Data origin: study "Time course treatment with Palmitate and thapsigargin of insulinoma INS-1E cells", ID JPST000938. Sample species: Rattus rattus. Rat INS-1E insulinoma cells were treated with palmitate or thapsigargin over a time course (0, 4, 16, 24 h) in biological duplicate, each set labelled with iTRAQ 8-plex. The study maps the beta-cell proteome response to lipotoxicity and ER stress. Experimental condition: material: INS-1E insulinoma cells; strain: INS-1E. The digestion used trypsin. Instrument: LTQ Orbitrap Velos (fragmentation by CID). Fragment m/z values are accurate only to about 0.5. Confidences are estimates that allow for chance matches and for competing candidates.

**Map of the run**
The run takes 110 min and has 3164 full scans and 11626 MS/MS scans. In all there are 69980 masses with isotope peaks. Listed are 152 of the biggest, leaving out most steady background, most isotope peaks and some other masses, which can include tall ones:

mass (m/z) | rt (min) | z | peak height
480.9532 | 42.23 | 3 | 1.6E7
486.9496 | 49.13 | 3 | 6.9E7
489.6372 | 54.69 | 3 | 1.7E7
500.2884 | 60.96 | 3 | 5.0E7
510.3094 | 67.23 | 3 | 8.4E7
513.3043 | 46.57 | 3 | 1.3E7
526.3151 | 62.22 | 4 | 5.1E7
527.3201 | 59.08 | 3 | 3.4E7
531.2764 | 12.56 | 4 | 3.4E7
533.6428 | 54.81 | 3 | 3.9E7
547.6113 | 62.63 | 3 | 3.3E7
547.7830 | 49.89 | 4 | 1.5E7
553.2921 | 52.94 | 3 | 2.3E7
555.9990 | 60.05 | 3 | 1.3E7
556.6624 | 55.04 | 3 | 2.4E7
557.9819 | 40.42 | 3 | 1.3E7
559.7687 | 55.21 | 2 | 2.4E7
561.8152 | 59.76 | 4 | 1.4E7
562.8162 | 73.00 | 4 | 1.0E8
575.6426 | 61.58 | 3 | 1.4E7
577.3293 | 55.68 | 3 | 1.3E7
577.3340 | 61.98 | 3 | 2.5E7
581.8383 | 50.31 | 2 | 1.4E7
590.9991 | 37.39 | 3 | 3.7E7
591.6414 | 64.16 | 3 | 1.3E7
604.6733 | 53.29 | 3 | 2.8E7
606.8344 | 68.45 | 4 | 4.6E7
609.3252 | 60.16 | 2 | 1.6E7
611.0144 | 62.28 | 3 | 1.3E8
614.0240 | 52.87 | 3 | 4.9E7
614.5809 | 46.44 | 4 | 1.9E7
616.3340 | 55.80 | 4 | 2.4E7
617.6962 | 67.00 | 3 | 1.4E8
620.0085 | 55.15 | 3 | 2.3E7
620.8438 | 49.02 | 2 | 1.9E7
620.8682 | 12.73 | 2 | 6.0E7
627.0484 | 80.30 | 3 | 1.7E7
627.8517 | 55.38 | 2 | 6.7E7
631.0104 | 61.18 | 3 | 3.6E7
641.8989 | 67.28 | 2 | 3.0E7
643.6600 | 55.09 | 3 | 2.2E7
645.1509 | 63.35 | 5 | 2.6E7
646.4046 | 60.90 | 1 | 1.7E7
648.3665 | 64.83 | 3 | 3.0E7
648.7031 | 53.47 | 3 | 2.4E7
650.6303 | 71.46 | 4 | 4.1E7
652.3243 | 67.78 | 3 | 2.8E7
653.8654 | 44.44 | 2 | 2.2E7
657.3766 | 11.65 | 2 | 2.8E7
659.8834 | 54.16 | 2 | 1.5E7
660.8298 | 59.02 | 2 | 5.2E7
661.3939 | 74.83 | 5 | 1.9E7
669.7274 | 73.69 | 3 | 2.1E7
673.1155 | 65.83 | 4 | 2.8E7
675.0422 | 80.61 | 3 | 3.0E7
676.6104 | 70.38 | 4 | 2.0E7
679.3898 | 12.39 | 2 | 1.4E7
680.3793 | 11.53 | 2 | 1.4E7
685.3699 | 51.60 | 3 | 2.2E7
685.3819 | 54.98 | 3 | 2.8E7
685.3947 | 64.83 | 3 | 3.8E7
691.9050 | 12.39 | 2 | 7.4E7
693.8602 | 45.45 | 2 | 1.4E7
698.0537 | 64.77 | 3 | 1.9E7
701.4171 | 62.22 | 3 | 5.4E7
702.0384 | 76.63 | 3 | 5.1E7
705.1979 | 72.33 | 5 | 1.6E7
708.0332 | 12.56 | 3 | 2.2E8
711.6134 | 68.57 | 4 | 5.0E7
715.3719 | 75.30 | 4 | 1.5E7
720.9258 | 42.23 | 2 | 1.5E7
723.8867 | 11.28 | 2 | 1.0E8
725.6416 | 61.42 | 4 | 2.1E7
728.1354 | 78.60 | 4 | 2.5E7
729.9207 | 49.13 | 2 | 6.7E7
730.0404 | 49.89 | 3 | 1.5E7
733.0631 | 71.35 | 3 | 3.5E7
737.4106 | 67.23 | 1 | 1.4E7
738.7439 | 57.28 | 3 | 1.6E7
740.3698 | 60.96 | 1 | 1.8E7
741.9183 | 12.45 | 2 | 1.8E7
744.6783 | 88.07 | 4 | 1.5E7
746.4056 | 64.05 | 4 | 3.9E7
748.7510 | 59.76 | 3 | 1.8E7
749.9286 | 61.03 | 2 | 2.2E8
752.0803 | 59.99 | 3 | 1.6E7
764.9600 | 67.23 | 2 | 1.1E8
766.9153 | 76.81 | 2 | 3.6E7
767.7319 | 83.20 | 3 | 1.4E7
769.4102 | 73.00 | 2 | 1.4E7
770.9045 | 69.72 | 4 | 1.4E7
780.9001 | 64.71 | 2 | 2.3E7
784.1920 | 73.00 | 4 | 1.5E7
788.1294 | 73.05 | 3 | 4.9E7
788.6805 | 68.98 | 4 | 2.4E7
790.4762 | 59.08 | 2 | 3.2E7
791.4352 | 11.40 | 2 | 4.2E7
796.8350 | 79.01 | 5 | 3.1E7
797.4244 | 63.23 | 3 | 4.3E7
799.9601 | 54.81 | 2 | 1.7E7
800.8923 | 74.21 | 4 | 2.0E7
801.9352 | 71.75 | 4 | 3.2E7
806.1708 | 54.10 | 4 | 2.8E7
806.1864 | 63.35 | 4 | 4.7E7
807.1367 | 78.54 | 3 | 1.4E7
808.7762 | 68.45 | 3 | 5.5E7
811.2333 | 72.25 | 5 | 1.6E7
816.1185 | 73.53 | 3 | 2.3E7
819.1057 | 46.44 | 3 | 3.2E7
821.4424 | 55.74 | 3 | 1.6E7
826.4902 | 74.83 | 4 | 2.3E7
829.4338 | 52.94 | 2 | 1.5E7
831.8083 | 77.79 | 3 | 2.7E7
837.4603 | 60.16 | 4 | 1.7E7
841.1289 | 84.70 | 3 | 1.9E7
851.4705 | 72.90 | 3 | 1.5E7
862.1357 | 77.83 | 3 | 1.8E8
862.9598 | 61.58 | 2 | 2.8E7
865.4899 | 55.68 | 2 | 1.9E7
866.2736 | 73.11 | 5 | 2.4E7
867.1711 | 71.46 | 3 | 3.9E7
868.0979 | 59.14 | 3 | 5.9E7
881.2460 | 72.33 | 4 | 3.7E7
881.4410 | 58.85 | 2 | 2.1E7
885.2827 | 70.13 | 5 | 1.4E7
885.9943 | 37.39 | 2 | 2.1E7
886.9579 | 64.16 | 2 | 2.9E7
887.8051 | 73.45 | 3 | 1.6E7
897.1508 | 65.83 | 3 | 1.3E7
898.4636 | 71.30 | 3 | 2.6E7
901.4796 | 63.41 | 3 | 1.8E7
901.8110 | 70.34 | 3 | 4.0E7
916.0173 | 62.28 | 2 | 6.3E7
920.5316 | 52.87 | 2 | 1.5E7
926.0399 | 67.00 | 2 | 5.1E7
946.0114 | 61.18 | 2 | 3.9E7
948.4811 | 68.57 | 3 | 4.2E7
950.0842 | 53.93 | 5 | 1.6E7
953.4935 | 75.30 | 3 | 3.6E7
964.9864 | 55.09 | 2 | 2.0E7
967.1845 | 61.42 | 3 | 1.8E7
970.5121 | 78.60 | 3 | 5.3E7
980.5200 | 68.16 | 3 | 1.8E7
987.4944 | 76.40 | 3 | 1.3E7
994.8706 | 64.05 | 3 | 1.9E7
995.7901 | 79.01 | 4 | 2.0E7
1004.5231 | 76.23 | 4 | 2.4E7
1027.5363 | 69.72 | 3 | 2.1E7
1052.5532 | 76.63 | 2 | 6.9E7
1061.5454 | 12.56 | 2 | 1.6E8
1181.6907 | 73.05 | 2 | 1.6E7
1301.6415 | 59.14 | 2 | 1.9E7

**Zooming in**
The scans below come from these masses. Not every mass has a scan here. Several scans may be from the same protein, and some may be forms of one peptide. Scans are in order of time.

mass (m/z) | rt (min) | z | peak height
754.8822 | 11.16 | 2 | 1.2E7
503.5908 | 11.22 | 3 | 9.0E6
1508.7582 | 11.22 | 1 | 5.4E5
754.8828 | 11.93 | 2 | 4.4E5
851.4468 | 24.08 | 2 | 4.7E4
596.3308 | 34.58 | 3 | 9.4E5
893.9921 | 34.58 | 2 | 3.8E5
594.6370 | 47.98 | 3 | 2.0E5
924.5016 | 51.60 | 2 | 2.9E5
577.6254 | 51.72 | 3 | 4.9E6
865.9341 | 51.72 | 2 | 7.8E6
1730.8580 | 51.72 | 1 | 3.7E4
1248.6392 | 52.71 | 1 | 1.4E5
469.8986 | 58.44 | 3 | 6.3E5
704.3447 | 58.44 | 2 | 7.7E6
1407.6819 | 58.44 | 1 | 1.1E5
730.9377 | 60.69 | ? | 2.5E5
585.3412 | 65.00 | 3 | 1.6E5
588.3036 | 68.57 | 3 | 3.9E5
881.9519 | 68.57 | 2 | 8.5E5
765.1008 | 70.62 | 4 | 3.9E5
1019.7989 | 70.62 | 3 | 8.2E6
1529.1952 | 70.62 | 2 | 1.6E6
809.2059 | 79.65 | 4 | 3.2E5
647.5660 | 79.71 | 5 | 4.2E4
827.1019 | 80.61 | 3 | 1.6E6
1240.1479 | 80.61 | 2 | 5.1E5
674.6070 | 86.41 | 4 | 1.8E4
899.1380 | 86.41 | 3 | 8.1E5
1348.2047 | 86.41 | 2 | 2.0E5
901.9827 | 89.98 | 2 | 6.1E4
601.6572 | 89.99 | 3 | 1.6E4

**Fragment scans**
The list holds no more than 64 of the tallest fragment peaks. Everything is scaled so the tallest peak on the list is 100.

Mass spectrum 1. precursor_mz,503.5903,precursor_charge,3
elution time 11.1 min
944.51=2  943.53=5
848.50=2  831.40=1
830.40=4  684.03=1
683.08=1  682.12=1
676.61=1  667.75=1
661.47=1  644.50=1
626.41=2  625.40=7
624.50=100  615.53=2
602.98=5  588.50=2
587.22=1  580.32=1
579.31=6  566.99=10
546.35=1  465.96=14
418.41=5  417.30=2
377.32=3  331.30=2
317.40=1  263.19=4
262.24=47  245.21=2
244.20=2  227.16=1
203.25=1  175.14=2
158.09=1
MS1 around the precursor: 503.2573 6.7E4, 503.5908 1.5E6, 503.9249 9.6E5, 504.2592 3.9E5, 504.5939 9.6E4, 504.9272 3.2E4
Rank 1: (+304.21)-ISRPGDSDDSR
ID confidence: very strong
Fragment assignments:
ion	m/z
y2	262.24
y3	377.32
y5	579.31
y8	848.50
b1	418.41
b6++	465.96
b8++	566.99
b9++	624.50
y2-NH3	245.21
y8-H2O	830.40
y5 isotope	580.32
y8-H2O isotope	831.40

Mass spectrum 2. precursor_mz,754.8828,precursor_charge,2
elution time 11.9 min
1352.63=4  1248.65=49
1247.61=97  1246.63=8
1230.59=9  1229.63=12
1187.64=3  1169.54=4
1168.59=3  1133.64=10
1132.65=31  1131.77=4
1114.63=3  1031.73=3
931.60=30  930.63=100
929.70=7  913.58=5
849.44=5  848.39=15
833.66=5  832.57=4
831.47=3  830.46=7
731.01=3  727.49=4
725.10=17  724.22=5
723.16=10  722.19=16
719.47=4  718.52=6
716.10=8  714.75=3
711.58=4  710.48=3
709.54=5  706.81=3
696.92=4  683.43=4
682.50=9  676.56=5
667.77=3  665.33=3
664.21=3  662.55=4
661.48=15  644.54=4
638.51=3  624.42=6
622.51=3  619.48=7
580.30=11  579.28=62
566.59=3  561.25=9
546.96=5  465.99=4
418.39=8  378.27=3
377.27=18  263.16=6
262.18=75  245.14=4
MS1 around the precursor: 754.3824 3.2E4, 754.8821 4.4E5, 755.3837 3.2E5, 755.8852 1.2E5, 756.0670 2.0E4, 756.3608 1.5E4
Same neutral mass as scan 1, at another charge. Recurring here: that scan's b1, y2, y3, y5 and y8.
Rank 1: (+304.21)-ISRPGDSDDSR
ID confidence: very strong
Fragment assignments:
ion	m/z
y2	262.18
y3	377.27
y5	579.28
y8	848.39
b1	418.39
b3	661.48
b6	930.63
b8	1132.65
b9	1247.61
y2-NH3	245.14
y5-H2O	561.25
y8-H2O	830.46
b3-NH3	644.54
b6-NH3	913.58
b8-H2O	1114.63
b9-H2O	1229.63
y3 isotope	378.27
y5 isotope	580.30
b3 isotope	662.55
y8-H2O isotope	831.47
y8 isotope	849.44
b6 isotope	931.60
b8 isotope	1133.64
b9 isotope	1248.65

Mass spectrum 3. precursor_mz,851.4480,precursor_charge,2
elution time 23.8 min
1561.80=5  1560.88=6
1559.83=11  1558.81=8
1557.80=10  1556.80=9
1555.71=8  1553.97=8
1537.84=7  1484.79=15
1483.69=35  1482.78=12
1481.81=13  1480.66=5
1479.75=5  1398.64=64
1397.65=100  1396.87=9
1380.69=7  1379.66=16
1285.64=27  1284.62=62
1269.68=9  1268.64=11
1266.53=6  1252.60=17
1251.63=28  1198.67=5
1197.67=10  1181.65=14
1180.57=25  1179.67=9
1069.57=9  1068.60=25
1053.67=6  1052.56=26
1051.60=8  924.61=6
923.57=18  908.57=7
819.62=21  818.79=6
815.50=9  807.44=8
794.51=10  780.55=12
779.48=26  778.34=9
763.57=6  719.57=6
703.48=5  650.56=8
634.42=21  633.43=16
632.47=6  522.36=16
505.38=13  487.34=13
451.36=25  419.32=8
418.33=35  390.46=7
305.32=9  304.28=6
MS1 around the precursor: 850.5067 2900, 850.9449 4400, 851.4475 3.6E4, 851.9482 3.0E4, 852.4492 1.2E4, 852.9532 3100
Rank 1: (+304.21)-LSEC(+57.02)EEQAK(+304.21)
ID confidence: very strong
Fragment assignments:
ion	m/z
y1	451.36
y2	522.36
y3	650.56
y4	779.48
y5	908.57
y6	1068.60
y7	1197.67
y8	1284.62
b1	418.33
b2	505.38
b3	634.42
b4	794.51
b5	923.57
b6	1052.56
b7	1180.57
b8	1251.63
y3-H2O	632.47
y3-NH3	633.43
y6-NH3	1051.60
y7-H2O	1179.67
y8-H2O	1266.53
b2-H2O	487.34
b1 isotope	419.32
y4 isotope	780.55
b5 isotope	924.61
b6 isotope	1053.67
y6 isotope	1069.57
b7 isotope	1181.65
y7 isotope	1198.67
b8 isotope	1252.60
y8 isotope	1285.64

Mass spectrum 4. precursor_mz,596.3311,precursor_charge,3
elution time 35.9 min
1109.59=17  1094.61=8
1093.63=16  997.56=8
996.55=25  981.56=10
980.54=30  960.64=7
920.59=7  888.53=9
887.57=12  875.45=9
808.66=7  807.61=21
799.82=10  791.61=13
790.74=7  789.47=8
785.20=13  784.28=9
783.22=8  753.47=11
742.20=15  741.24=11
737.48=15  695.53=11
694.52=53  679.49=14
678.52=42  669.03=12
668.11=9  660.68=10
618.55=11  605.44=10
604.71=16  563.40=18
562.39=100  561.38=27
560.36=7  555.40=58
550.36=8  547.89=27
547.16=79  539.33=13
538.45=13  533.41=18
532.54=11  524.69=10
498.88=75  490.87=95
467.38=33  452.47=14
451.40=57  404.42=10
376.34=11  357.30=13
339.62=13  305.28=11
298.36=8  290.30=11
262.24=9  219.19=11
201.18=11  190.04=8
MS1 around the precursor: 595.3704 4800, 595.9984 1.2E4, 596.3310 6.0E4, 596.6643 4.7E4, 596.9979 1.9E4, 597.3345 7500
Rank 1: (+304.21)-FQDGDNILEK(+304.21)
ID confidence: strong
Fragment assignments:
ion	m/z
y1	451.40
y5	920.59
y7++	547.16
b7++	547.89
y4-NH3	789.47
b2-H2O or y2-H2O	562.39
y8++ or b8++	604.71
y1 isotope	452.47

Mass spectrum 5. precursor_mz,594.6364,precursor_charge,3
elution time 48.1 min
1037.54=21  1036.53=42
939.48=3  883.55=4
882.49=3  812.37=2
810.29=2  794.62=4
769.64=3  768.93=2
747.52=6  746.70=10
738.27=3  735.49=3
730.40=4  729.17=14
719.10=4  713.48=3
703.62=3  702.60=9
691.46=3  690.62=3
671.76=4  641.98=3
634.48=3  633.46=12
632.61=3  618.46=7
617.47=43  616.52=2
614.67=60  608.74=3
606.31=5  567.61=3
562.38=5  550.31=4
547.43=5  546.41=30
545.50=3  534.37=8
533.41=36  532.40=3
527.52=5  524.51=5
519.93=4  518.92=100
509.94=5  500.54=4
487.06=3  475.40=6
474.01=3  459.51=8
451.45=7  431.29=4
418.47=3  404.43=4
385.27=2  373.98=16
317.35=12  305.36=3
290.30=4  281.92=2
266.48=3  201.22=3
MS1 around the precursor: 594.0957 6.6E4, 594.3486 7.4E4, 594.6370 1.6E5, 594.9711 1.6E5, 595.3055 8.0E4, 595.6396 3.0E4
Rank 1: unidentified

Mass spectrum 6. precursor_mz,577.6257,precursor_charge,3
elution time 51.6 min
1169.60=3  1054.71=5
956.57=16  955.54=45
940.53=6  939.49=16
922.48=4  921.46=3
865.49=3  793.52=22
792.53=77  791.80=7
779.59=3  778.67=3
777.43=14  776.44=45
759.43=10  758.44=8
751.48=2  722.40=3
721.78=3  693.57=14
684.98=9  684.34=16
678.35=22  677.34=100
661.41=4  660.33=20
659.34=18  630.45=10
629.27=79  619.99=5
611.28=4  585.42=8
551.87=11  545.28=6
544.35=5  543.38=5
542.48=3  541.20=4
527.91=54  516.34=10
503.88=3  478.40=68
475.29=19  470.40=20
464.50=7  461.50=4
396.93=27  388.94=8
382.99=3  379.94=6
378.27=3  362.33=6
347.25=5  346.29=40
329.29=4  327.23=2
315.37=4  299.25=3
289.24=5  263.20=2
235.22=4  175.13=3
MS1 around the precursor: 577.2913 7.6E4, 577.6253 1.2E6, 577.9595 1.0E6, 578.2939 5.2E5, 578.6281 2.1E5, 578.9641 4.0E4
Rank 1: (+304.21)-GPGLYYVDSEGNR
ID confidence: very strong
Fragment assignments:
ion	m/z
y1	175.13
y2	289.24
y3	346.29
y4	475.29
y6	677.34
y7	776.44
y7++	388.94
y8	939.49
y8++	470.40
y9++	551.87
b1	362.33
b3	516.34
b5	792.53
b5++	396.93
b6	955.54
b6++	478.40
b7	1054.71
b7++	527.91
b8	1169.60
b8++	585.42
b9++	629.27
b10++	693.57
y3-NH3	329.29
y5-H2O	544.35
y5-NH3	545.28
y6-H2O	659.34
y6-NH3	660.33
y7-H2O	758.44
y7-NH3	759.43
y8-H2O	921.46
y8-NH3	922.48
b9-H2O++	619.99
b10-H2O++	684.34
y6-NH3 isotope	661.41
y6 isotope	678.35
y7 isotope	777.43
b5 isotope	793.52
y8 isotope	940.53
b6 isotope	956.57

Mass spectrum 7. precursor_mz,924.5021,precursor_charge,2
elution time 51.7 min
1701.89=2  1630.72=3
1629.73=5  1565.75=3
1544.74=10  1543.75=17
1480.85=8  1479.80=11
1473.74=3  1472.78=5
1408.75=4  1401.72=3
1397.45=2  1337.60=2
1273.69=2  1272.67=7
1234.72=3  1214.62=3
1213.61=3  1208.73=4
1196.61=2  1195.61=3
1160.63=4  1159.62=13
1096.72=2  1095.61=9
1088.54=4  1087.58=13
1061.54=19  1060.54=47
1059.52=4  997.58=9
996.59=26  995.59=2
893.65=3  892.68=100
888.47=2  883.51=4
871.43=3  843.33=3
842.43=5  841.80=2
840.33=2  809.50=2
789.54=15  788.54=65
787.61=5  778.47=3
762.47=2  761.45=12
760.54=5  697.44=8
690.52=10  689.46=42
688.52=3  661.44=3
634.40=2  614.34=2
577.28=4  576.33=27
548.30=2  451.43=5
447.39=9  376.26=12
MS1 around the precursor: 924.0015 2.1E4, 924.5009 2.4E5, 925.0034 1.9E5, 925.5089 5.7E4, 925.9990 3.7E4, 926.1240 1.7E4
Rank 1: (+304.21)-AAEIVPSDM(+15.99)YK(+304.21)
ID confidence: very strong
Fragment assignments:
ion	m/z
y1	451.43
y2	614.34
y3	761.45
y6	1060.54
y7	1159.62
y8	1272.67
y9	1401.72
y10	1472.78
b1	376.26
b2	447.39
b3	576.33
b4	689.46
b5	788.54
b8	1087.58
b9	1234.72
a3	548.30
a4	661.44
a5	760.54
b3 isotope	577.28
b4 isotope	690.52
y3 isotope	762.47
b5 isotope	789.54
y6 isotope	1061.54
b8 isotope	1088.54
y7 isotope	1160.63
y8 isotope	1273.69
y10 isotope	1473.74

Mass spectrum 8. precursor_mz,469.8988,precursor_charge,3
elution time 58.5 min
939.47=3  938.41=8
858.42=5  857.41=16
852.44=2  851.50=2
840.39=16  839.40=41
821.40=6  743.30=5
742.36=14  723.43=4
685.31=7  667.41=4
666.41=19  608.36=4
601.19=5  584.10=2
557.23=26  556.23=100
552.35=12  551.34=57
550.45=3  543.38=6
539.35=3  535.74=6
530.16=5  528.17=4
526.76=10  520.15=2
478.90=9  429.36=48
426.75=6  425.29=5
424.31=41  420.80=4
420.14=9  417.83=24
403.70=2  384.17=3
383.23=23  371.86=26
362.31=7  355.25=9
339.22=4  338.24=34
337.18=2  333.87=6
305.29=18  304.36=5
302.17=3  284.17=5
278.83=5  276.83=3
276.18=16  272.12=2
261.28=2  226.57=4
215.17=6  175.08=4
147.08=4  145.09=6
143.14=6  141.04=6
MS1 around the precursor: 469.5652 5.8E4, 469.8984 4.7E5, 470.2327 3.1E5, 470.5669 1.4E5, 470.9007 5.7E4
Rank 1: (+304.21)-FVDGEW(+31.99)YR
ID confidence: strong
Fragment assignments:
ion	m/z
y1	175.08
y2	338.24
y3	556.23
y4	685.31
y5	742.36
y5++	371.86
y6	857.41
y6++	429.36
y7++	478.90
b2	551.34
b2++	276.18
b3	666.41
b4	723.43
b4++	362.31
b5	852.44
b5++	426.75
y6-H2O++	420.14
y7-H2O	938.41
b5-H2O++	417.83
b6-H2O++	526.76
a1	424.31
b2 isotope	552.35
y3 isotope	557.23
b3 isotope	667.41
y5 isotope	743.30
y6 isotope	858.42
y7-H2O isotope	939.47

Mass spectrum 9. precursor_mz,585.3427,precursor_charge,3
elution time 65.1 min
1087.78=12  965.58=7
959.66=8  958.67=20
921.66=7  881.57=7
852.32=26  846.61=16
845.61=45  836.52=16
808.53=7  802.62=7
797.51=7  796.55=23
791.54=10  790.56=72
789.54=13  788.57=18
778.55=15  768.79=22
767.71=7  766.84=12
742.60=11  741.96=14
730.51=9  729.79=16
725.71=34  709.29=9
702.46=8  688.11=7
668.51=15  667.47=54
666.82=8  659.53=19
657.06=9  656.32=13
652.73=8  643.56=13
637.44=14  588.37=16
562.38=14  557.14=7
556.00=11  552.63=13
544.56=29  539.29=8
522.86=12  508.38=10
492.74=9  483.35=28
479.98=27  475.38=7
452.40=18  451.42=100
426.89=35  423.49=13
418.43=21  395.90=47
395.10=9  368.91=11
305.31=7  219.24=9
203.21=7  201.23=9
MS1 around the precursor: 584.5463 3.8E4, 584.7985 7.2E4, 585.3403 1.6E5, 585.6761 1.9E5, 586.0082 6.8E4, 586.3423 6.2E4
Rank 1: (+304.21)-IGLAEGLESEK(+304.21)
ID confidence: very strong
Fragment assignments:
ion	m/z
y1	451.42
y3	667.47
y4	796.55
b1	418.43
b2	475.38
b4	659.53
b5	788.57
b5++	395.10
b6	845.61
b6++	423.49
b7	958.67
b7++	479.98
b8	1087.78
b8++	544.56
b10++	652.73
y2-H2O	562.38
y4-H2O	778.55
y7-H2O++	539.29
b10-H2O++	643.56
y1 isotope	452.40
y3 isotope	668.51
y4 isotope	797.51
b6 isotope	846.61
b7 isotope	959.66

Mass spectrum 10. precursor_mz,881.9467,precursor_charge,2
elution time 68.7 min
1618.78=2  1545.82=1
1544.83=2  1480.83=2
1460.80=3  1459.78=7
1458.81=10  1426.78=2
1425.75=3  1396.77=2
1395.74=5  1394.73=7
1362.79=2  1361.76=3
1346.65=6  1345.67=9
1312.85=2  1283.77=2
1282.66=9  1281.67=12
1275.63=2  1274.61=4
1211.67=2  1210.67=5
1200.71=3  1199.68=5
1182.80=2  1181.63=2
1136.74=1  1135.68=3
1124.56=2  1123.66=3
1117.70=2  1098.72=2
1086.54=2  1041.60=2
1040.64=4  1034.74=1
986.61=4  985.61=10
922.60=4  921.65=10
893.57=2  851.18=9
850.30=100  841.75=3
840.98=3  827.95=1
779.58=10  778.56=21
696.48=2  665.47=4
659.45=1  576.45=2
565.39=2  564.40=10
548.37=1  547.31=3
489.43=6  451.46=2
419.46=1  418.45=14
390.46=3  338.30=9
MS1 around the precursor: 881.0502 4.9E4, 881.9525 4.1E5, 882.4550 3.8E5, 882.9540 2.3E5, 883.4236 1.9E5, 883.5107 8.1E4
Rank 1: (+304.21)-IASM(+15.99)FDLTPEYR
ID confidence: very strong
Fragment assignments:
ion	m/z
y2	338.30
y4	564.40
y5	665.47
y6	778.56
y7	893.57
y8	1040.64
y10	1274.61
y11	1345.67
b1	418.45
b2	489.43
b3	576.45
b6	985.61
b7	1098.72
b8	1199.68
b10	1425.75
y4-NH3	547.31
b8-H2O	1181.63
a1	390.46
b1 isotope	419.46
y4 isotope	565.39
y6 isotope	779.58
b6 isotope	986.61
y8 isotope	1041.60
b8-H2O isotope	1182.80
b8 isotope	1200.71
y10 isotope	1275.63
y11 isotope	1346.65
b10 isotope	1426.78

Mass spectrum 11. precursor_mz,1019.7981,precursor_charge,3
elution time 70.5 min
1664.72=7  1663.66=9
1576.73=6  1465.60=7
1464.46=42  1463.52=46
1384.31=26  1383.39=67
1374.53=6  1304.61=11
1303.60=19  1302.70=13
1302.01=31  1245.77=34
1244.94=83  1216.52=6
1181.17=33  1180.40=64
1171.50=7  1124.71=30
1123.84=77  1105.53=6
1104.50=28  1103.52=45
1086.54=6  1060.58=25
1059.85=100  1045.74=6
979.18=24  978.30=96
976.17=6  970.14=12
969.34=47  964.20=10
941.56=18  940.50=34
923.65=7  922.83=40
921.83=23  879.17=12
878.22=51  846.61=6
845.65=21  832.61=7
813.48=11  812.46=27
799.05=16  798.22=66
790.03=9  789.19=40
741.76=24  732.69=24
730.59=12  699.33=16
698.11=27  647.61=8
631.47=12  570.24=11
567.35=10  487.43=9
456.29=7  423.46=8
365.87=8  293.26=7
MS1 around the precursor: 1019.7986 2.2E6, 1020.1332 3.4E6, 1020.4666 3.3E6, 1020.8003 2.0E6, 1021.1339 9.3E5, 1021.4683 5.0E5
Rank 1: (+304.21)-RGIVDQC(+57.02)C(+57.02)TSIC(+57.02)SLYQLENYC(+57.02)N
ID confidence: very strong
Fragment assignments:
ion	m/z
y2	293.26
y3	456.29
y4	570.24
y6	812.46
y7	940.50
y8	1103.52
y9	1216.52
y10	1303.60
y12	1576.73
y13	1663.66
b3	631.47
b4	730.59
b4++	365.87
b5	845.65
b5++	423.46
b6++	487.43
b7++	567.35
b8++	647.61
b9++	698.11
b10++	741.76
b11++	798.22
b12++	878.22
b13++	921.83
b14++	978.30
b15++	1059.85
b16++	1123.84
b17++	1180.40
b18++	1244.94
b19++	1302.01
b20++	1383.39
y8-NH3	1086.54
b14-H2O++	969.34
b21++ or y11	1463.52
y6 isotope	813.48
b5 isotope	846.61
y7 isotope	941.56
y8 isotope	1104.50
y10 isotope	1304.61
y13 isotope	1664.72

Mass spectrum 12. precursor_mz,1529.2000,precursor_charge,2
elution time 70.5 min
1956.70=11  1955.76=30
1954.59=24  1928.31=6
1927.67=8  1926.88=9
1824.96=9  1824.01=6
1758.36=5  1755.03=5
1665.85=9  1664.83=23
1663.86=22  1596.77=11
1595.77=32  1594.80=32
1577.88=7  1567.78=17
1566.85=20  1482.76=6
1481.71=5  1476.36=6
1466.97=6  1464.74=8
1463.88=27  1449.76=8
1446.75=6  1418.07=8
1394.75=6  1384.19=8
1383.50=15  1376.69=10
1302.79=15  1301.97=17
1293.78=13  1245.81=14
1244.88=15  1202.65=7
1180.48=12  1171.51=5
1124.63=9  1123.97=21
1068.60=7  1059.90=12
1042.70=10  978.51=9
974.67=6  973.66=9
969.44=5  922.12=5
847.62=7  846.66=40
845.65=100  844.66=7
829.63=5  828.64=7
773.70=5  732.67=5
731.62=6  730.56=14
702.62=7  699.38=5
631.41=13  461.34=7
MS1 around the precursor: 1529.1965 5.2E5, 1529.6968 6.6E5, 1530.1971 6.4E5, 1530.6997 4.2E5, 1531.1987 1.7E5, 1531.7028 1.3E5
The same neutral mass as scan 11, in a different charge state and at about the same time. The peaks in common include that scan's b5, b15++, b16++, b17++, b18++, b19++, b20++ and y13.
Rank 1: (+304.21)-RGIVDQC(+57.02)C(+57.02)TSIC(+57.02)SLYQLENYC(+57.02)N
ID confidence: very strong
Fragment assignments:
ion	m/z
y5	699.38
y13	1663.86
b1	461.34
b3	631.41
b4	730.56
b5	845.65
b6	973.66
b8	1293.78
b9	1394.75
b10	1481.71
b11	1594.80
b12	1755.03
b15++	1059.90
b16++	1123.97
b17++	1180.48
b18++	1244.88
b19++	1301.97
b20++	1383.50
y11-NH3	1446.75
b5-NH3	828.64
b9-H2O	1376.69
b11-NH3	1577.88
b13-H2O	1824.01
b13-NH3	1824.96
a4	702.62
a11	1566.85
b10-H2O or y11	1463.88
b4 isotope	731.62
b5 isotope	846.66
b6 isotope	974.67
b11 isotope	1595.77
y13 isotope	1664.83

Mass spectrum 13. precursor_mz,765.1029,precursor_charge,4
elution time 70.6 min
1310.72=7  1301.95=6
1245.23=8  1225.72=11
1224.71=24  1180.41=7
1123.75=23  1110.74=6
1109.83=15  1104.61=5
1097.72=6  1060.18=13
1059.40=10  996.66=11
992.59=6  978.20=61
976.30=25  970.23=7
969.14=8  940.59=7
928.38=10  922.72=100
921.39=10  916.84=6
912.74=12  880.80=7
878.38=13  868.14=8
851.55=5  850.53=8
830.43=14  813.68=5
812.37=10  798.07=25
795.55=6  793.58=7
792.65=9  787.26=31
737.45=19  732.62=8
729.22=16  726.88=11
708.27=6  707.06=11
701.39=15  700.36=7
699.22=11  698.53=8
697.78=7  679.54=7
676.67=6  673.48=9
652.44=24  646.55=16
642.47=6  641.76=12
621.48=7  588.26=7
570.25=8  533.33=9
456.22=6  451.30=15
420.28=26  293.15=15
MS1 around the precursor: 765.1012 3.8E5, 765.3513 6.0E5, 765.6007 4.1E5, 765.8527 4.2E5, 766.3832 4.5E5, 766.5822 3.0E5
The same neutral mass as scan 12, at another charge and at about the same time. The peaks in common include scan 12's b16++, b17++, b19++ and y5.
Rank 1: (+304.21)-RGIVDQC(+57.02)C(+57.02)TSIC(+57.02)SLYQLENYC(+57.02)N
ID confidence: very strong
Fragment assignments:
ion	m/z
y2	293.15
y3	456.22
y4	570.25
y5	699.22
y6	812.37
b9++	697.78
b11++	798.07
b12++	878.38
b13++	921.39
b14++	978.20
b15++	1059.40
b16++	1123.75
b17++	1180.41
b19++	1301.95
b14-H2O++	969.14

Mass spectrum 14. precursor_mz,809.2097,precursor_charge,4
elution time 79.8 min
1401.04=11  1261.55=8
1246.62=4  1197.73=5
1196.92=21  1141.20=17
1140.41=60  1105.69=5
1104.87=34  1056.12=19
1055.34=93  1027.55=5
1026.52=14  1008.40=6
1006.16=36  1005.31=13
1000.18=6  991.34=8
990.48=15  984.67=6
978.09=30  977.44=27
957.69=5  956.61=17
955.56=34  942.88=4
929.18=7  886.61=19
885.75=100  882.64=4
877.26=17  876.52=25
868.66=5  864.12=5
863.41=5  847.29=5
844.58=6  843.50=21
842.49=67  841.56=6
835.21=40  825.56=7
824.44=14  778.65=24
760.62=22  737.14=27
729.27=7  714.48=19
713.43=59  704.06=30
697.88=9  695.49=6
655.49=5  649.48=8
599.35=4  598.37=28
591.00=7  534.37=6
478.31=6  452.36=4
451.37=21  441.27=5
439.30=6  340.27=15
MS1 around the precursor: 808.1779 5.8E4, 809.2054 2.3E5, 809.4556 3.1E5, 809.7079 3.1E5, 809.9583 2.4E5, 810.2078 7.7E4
Rank 1: (+304.21)-VSQK(+304.21)EEFVLTPIEVAIEDM(+15.99)K(+304.21)
ID confidence: very strong
Fragment assignments:
ion	m/z
y1	451.37
y2	598.37
y3	713.43
y4	842.49
y5	955.56
y5++	478.31
y6	1026.52
b5++	591.00
b6++	655.49
b8++	778.65
b9++	835.21
b10++	885.75
b12++	990.48
b13++	1055.34
b14++	1104.87
b15++	1140.41
b16++	1196.92
b17++	1261.55
y3-H2O	695.49
y4-H2O	824.44
b10-H2O++	876.52
y1 isotope	452.36
y2 isotope	599.35
y3 isotope	714.48
y4-H2O isotope	825.56
y4 isotope	843.50
y5 isotope	956.61

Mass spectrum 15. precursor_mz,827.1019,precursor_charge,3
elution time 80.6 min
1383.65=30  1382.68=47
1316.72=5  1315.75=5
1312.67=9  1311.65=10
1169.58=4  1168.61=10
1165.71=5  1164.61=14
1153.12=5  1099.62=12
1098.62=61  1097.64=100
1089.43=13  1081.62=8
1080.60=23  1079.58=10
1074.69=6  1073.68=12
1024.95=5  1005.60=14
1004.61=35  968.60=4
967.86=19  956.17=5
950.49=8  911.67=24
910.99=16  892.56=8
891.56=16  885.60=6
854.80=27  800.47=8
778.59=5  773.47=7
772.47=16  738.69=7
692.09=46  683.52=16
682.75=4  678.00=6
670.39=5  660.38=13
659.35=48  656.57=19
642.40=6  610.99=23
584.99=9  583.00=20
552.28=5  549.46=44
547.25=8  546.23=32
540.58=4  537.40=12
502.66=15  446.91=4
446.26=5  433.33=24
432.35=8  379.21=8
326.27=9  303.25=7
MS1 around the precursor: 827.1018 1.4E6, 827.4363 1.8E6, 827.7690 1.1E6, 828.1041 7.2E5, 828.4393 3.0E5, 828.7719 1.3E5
Rank 1: (+304.21)-QSSGNLLC(+57.02)FAPDLIINEQR
ID confidence: very strong
Fragment assignments:
ion	m/z
y2	303.25
y3	432.35
y4	546.23
y5	659.35
y6	772.47
y7	885.60
y9	1097.64
y9++	549.46
y10	1168.61
y10++	584.99
y11	1315.75
y12++	738.69
b1	433.33
b5	778.59
b6	891.56
b6++	446.26
b7	1004.61
b8	1164.61
b8++	583.00
b9	1311.65
b9++	656.57
b10	1382.68
b10++	692.09
b13++	854.80
b14++	910.99
b15++	967.86
b17++	1089.43
b18++	1153.12
y5-NH3	642.40
y9-H2O	1079.58
y4 isotope	547.25
y5 isotope	660.38
y6 isotope	773.47
b6 isotope	892.56
b7 isotope	1005.60
y9 isotope	1098.62
b8 isotope	1165.71
y10 isotope	1169.58
b9 isotope	1312.67
y11 isotope	1316.72
b10 isotope	1383.65

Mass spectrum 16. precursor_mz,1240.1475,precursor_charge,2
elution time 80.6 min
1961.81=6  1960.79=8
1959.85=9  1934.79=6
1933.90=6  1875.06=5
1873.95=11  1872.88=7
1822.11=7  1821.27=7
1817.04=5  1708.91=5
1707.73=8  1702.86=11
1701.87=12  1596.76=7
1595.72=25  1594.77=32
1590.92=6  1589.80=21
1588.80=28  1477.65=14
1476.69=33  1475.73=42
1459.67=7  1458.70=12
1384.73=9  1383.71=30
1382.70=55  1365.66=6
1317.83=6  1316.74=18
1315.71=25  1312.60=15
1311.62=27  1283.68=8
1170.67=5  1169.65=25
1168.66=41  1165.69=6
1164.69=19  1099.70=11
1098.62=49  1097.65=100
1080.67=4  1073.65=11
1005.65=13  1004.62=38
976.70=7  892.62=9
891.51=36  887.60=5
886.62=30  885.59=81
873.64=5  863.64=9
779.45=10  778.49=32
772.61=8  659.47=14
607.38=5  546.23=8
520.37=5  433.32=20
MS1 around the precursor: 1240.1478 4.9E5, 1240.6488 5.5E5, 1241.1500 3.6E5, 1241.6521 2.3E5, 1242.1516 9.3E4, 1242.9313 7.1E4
The same neutral mass as scan 15, at another charge and at about the same time. The peaks in common include scan 15's b10, y4, y5, y6, y7, y9, y10 and y11.
Rank 1: (+304.21)-QSSGNLLC(+57.02)FAPDLIINEQR
ID confidence: very strong
Fragment assignments:
ion	m/z
y4	546.23
y5	659.47
y6	772.61
y7	885.59
y9	1097.65
y10	1168.66
y11	1315.71
y12	1475.73
y13	1588.80
y14	1701.87
y16	1872.88
y17	1959.85
b1	433.32
b2	520.37
b3	607.38
b5	778.49
b6	891.51
b7	1004.62
b8	1164.69
b9	1311.62
b10	1382.70
b12	1594.77
y9-NH3	1080.67
y12-NH3	1458.70
b6-H2O	873.64
b10-NH3	1365.66
a6	863.64
a7	976.70
a9	1283.68
b5 isotope	779.45
y7 isotope	886.62
b6 isotope	892.62
b7 isotope	1005.65
y9 isotope	1098.62
b8 isotope	1165.69
y10 isotope	1169.65
b9 isotope	1312.60
y11 isotope	1316.74
b10 isotope	1383.71
y12-NH3 isotope	1459.67
y12 isotope	1476.69
y13 isotope	1589.80
b12 isotope	1595.72
y14 isotope	1702.86
y17 isotope	1960.79

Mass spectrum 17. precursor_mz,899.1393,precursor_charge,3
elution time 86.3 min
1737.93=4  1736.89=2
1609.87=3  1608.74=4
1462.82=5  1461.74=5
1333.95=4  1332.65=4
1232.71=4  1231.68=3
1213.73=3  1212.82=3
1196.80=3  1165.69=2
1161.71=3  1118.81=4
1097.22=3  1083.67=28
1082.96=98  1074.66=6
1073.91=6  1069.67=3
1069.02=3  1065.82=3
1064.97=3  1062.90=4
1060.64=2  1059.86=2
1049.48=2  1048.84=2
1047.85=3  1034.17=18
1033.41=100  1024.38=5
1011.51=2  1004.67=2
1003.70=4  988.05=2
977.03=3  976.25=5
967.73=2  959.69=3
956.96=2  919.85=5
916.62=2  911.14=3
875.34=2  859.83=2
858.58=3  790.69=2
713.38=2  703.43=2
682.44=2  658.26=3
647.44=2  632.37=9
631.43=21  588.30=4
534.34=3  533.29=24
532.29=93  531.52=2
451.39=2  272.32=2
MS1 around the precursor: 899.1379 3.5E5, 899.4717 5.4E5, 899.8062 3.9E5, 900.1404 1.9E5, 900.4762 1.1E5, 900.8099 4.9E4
Rank 1: (+304.21)-FD(-18.01)GALNVDLTEFQTNLVPYPR
ID confidence: moderate
Could also be: (+304.21)-FDGALNVD(-18.01)LTEFQTNLVPYPR - very weak
Positional isomers that this scan does not fully resolve.
Fragment assignments (best match):
ion	m/z
y2	272.32
y4	532.29
y5	631.43
y7	858.58
y8	959.69
y11++	682.44
b7	1003.70
b9	1231.68
b10	1332.65
b11	1461.74
b12	1608.74
b13	1736.89
b16++	1033.41
b17++	1082.96
b19++	1212.82
y9-H2O	1069.67
b3-H2O	588.30
b9-H2O	1213.73
y4 isotope	533.29
y5 isotope	632.37
b7 isotope	1004.67
b11 isotope	1462.82
b12 isotope	1609.87

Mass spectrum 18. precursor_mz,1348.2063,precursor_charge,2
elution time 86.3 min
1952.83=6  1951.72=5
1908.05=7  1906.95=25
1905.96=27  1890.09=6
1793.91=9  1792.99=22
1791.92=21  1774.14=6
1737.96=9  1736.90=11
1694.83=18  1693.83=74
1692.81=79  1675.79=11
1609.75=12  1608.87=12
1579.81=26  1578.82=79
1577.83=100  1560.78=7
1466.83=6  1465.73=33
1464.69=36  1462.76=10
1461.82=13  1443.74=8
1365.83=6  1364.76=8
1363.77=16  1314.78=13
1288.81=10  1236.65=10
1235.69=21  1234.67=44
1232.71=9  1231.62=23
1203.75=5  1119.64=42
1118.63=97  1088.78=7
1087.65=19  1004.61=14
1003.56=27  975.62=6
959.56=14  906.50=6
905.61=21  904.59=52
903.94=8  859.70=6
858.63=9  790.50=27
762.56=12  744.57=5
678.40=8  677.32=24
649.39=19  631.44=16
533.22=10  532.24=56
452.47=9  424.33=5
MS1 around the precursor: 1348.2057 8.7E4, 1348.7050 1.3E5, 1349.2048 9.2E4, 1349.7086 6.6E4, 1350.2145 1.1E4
Rank 1: (+304.21)-FD(-18.01)GALNVDLTEFQTNLVPYPR
ID confidence: strong
Fragment assignments:
ion	m/z
y4	532.24
y5	631.44
y6	744.57
y7	858.63
y8	959.56
y9	1087.65
y10	1234.67
y11	1363.77
y12	1464.69
y13	1577.83
y14	1692.81
y15	1791.92
y16	1905.96
b1	452.47
b4	677.32
b5	790.50
b6	904.59
b7	1003.56
b8	1118.63
b9	1231.62
b11	1461.82
b12	1608.87
b13	1736.90
y13-NH3	1560.78
y14-NH3	1675.79
b10-H2O	1314.78
b11-H2O	1443.74
a1	424.33
a4	649.39
a5	762.56
a7	975.62
a9	1203.75
y4 isotope	533.22
b4 isotope	678.40
y7 isotope	859.70
b6 isotope	905.61
b7 isotope	1004.61
y9 isotope	1088.78
b8 isotope	1119.64
b9 isotope	1232.71
y10 isotope	1235.69
y11 isotope	1364.76
b11 isotope	1462.76
y12 isotope	1465.73
y13 isotope	1578.82
b12 isotope	1609.75
y14 isotope	1693.83
b13 isotope	1737.96
y15 isotope	1792.99
y16 isotope	1906.95

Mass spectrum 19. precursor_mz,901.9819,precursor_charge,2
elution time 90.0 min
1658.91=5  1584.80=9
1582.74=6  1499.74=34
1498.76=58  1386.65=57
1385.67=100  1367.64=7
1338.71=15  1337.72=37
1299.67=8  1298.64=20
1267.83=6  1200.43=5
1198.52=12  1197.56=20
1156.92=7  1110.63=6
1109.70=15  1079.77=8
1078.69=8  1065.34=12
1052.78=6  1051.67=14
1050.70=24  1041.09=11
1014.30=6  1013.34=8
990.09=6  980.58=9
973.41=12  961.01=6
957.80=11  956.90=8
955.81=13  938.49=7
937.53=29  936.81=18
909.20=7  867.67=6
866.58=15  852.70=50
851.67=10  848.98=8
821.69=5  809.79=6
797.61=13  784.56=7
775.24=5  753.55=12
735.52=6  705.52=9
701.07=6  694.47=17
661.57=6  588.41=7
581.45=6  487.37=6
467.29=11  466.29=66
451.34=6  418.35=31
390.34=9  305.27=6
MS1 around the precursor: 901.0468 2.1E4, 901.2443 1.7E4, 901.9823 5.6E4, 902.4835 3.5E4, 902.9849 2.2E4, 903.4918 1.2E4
Rank 1: (+304.21)-ISTFINELDSGFR
ID confidence: very strong
Fragment assignments:
ion	m/z
y4	466.29
y5	581.45
y6	694.47
y8	937.53
y9	1050.70
y10	1197.56
y11	1298.64
y12	1385.67
b1	418.35
b4	753.55
b5	866.58
b6	980.58
b7	1109.70
b9	1337.72
y2-NH3	305.27
y12-H2O	1367.64
b2-H2O	487.37
b3-H2O	588.41
b4-H2O	735.52
a1	390.34
y4 isotope	467.29
b5 isotope	867.67
y8 isotope	938.49
y9 isotope	1051.67
b7 isotope	1110.63
y10 isotope	1198.52
y11 isotope	1299.67
b9 isotope	1338.71
y12 isotope	1386.65

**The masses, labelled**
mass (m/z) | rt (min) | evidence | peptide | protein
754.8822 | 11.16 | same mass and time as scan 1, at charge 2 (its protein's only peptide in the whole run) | (+304.21)-ISRPGDSDDSR | Hnrnpl (rests on one peptide)
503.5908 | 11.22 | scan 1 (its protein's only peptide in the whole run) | (+304.21)-ISRPGDSDDSR | Hnrnpl (rests on one peptide)
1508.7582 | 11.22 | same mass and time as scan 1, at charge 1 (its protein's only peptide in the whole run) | (+304.21)-ISRPGDSDDSR | Hnrnpl (rests on one peptide)
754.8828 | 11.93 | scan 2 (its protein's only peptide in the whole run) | (+304.21)-ISRPGDSDDSR | Hnrnpl (rests on one peptide)
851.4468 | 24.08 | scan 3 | (+304.21)-LSEC(+57.02)EEQAK(+304.21) | Snd1
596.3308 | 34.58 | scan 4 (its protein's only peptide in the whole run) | (+304.21)-FQDGDNILEK(+304.21) | Fem1b (rests on one peptide)
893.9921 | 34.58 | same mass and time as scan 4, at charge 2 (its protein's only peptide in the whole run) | (+304.21)-FQDGDNILEK(+304.21) | Fem1b (rests on one peptide)
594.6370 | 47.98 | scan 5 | unknown | -
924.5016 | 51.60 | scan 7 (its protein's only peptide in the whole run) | (+304.21)-AAEIVPSDM(+15.99)YK(+304.21) | Lig4 (rests on one peptide)
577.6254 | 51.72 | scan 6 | (+304.21)-GPGLYYVDSEGNR | Psmb5
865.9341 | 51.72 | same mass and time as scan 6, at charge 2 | (+304.21)-GPGLYYVDSEGNR | Psmb5
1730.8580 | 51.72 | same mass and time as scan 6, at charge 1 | (+304.21)-GPGLYYVDSEGNR | Psmb5
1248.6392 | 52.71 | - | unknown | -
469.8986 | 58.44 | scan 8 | (+304.21)-FVDGEW(+31.99)YR | Snd1
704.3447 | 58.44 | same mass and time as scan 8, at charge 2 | (+304.21)-FVDGEW(+31.99)YR | Snd1
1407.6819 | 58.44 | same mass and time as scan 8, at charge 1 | (+304.21)-FVDGEW(+31.99)YR | Snd1
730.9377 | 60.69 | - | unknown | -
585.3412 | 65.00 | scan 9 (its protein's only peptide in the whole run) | (+304.21)-IGLAEGLESEK(+304.21) | Ptprz1 (rests on one peptide)
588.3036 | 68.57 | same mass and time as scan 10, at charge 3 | (+304.21)-IASM(+15.99)FDLTPEYR | Dock8
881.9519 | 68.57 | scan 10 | (+304.21)-IASM(+15.99)FDLTPEYR | Dock8
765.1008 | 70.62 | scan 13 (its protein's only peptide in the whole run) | (+304.21)-RGIVDQC(+57.02)C(+57.02)TSIC(+57.02)SLYQLENYC(+57.02)N | Ins1 (or a close relative) (rests on one peptide)
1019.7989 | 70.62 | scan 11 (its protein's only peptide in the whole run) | (+304.21)-RGIVDQC(+57.02)C(+57.02)TSIC(+57.02)SLYQLENYC(+57.02)N | Ins1 (or a close relative) (rests on one peptide)
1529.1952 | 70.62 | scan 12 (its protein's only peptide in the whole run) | (+304.21)-RGIVDQC(+57.02)C(+57.02)TSIC(+57.02)SLYQLENYC(+57.02)N | Ins1 (or a close relative) (rests on one peptide)
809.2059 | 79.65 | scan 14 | (+304.21)-VSQK(+304.21)EEFVLTPIEVAIEDM(+15.99)K(+304.21) | Dock8
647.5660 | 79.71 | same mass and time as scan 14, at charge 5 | (+304.21)-VSQK(+304.21)EEFVLTPIEVAIEDM(+15.99)K(+304.21) | Dock8
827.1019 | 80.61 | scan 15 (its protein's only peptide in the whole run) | (+304.21)-QSSGNLLC(+57.02)FAPDLIINEQR | Nr3c1 (rests on one peptide)
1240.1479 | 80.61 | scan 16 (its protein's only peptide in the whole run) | (+304.21)-QSSGNLLC(+57.02)FAPDLIINEQR | Nr3c1 (rests on one peptide)
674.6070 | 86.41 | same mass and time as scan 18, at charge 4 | (+304.21)-FD(-18.01)GALNVDLTEFQTNLVPYPR | Tuba1a (or a close relative)
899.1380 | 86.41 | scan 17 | (+304.21)-FD(-18.01)GALNVDLTEFQTNLVPYPR (uncertain) | Tuba1a (or a close relative), if the peptide is right
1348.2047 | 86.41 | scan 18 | (+304.21)-FD(-18.01)GALNVDLTEFQTNLVPYPR | Tuba1a (or a close relative)
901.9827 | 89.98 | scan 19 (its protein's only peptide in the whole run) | (+304.21)-ISTFINELDSGFR | Tsn (rests on one peptide)
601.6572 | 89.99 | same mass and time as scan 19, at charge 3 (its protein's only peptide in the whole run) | (+304.21)-ISTFINELDSGFR | Tsn (rests on one peptide)

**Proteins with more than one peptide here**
- Scans 3 and 8: 2 peptides of Staphylococcal nuclease domain-containing protein 1 (Snd1, Q66X93, Rattus norvegicus). These scans cover residues 148-156 and 739-746 of its 909 residues.
- Scans 10 and 14: 2 peptides of Dedicator of cytokinesis 8 (Dock8, A0A8I6A829, Rattus norvegicus). These scans cover residues 1146-1157 and 1937-1956 of its 2102 residues.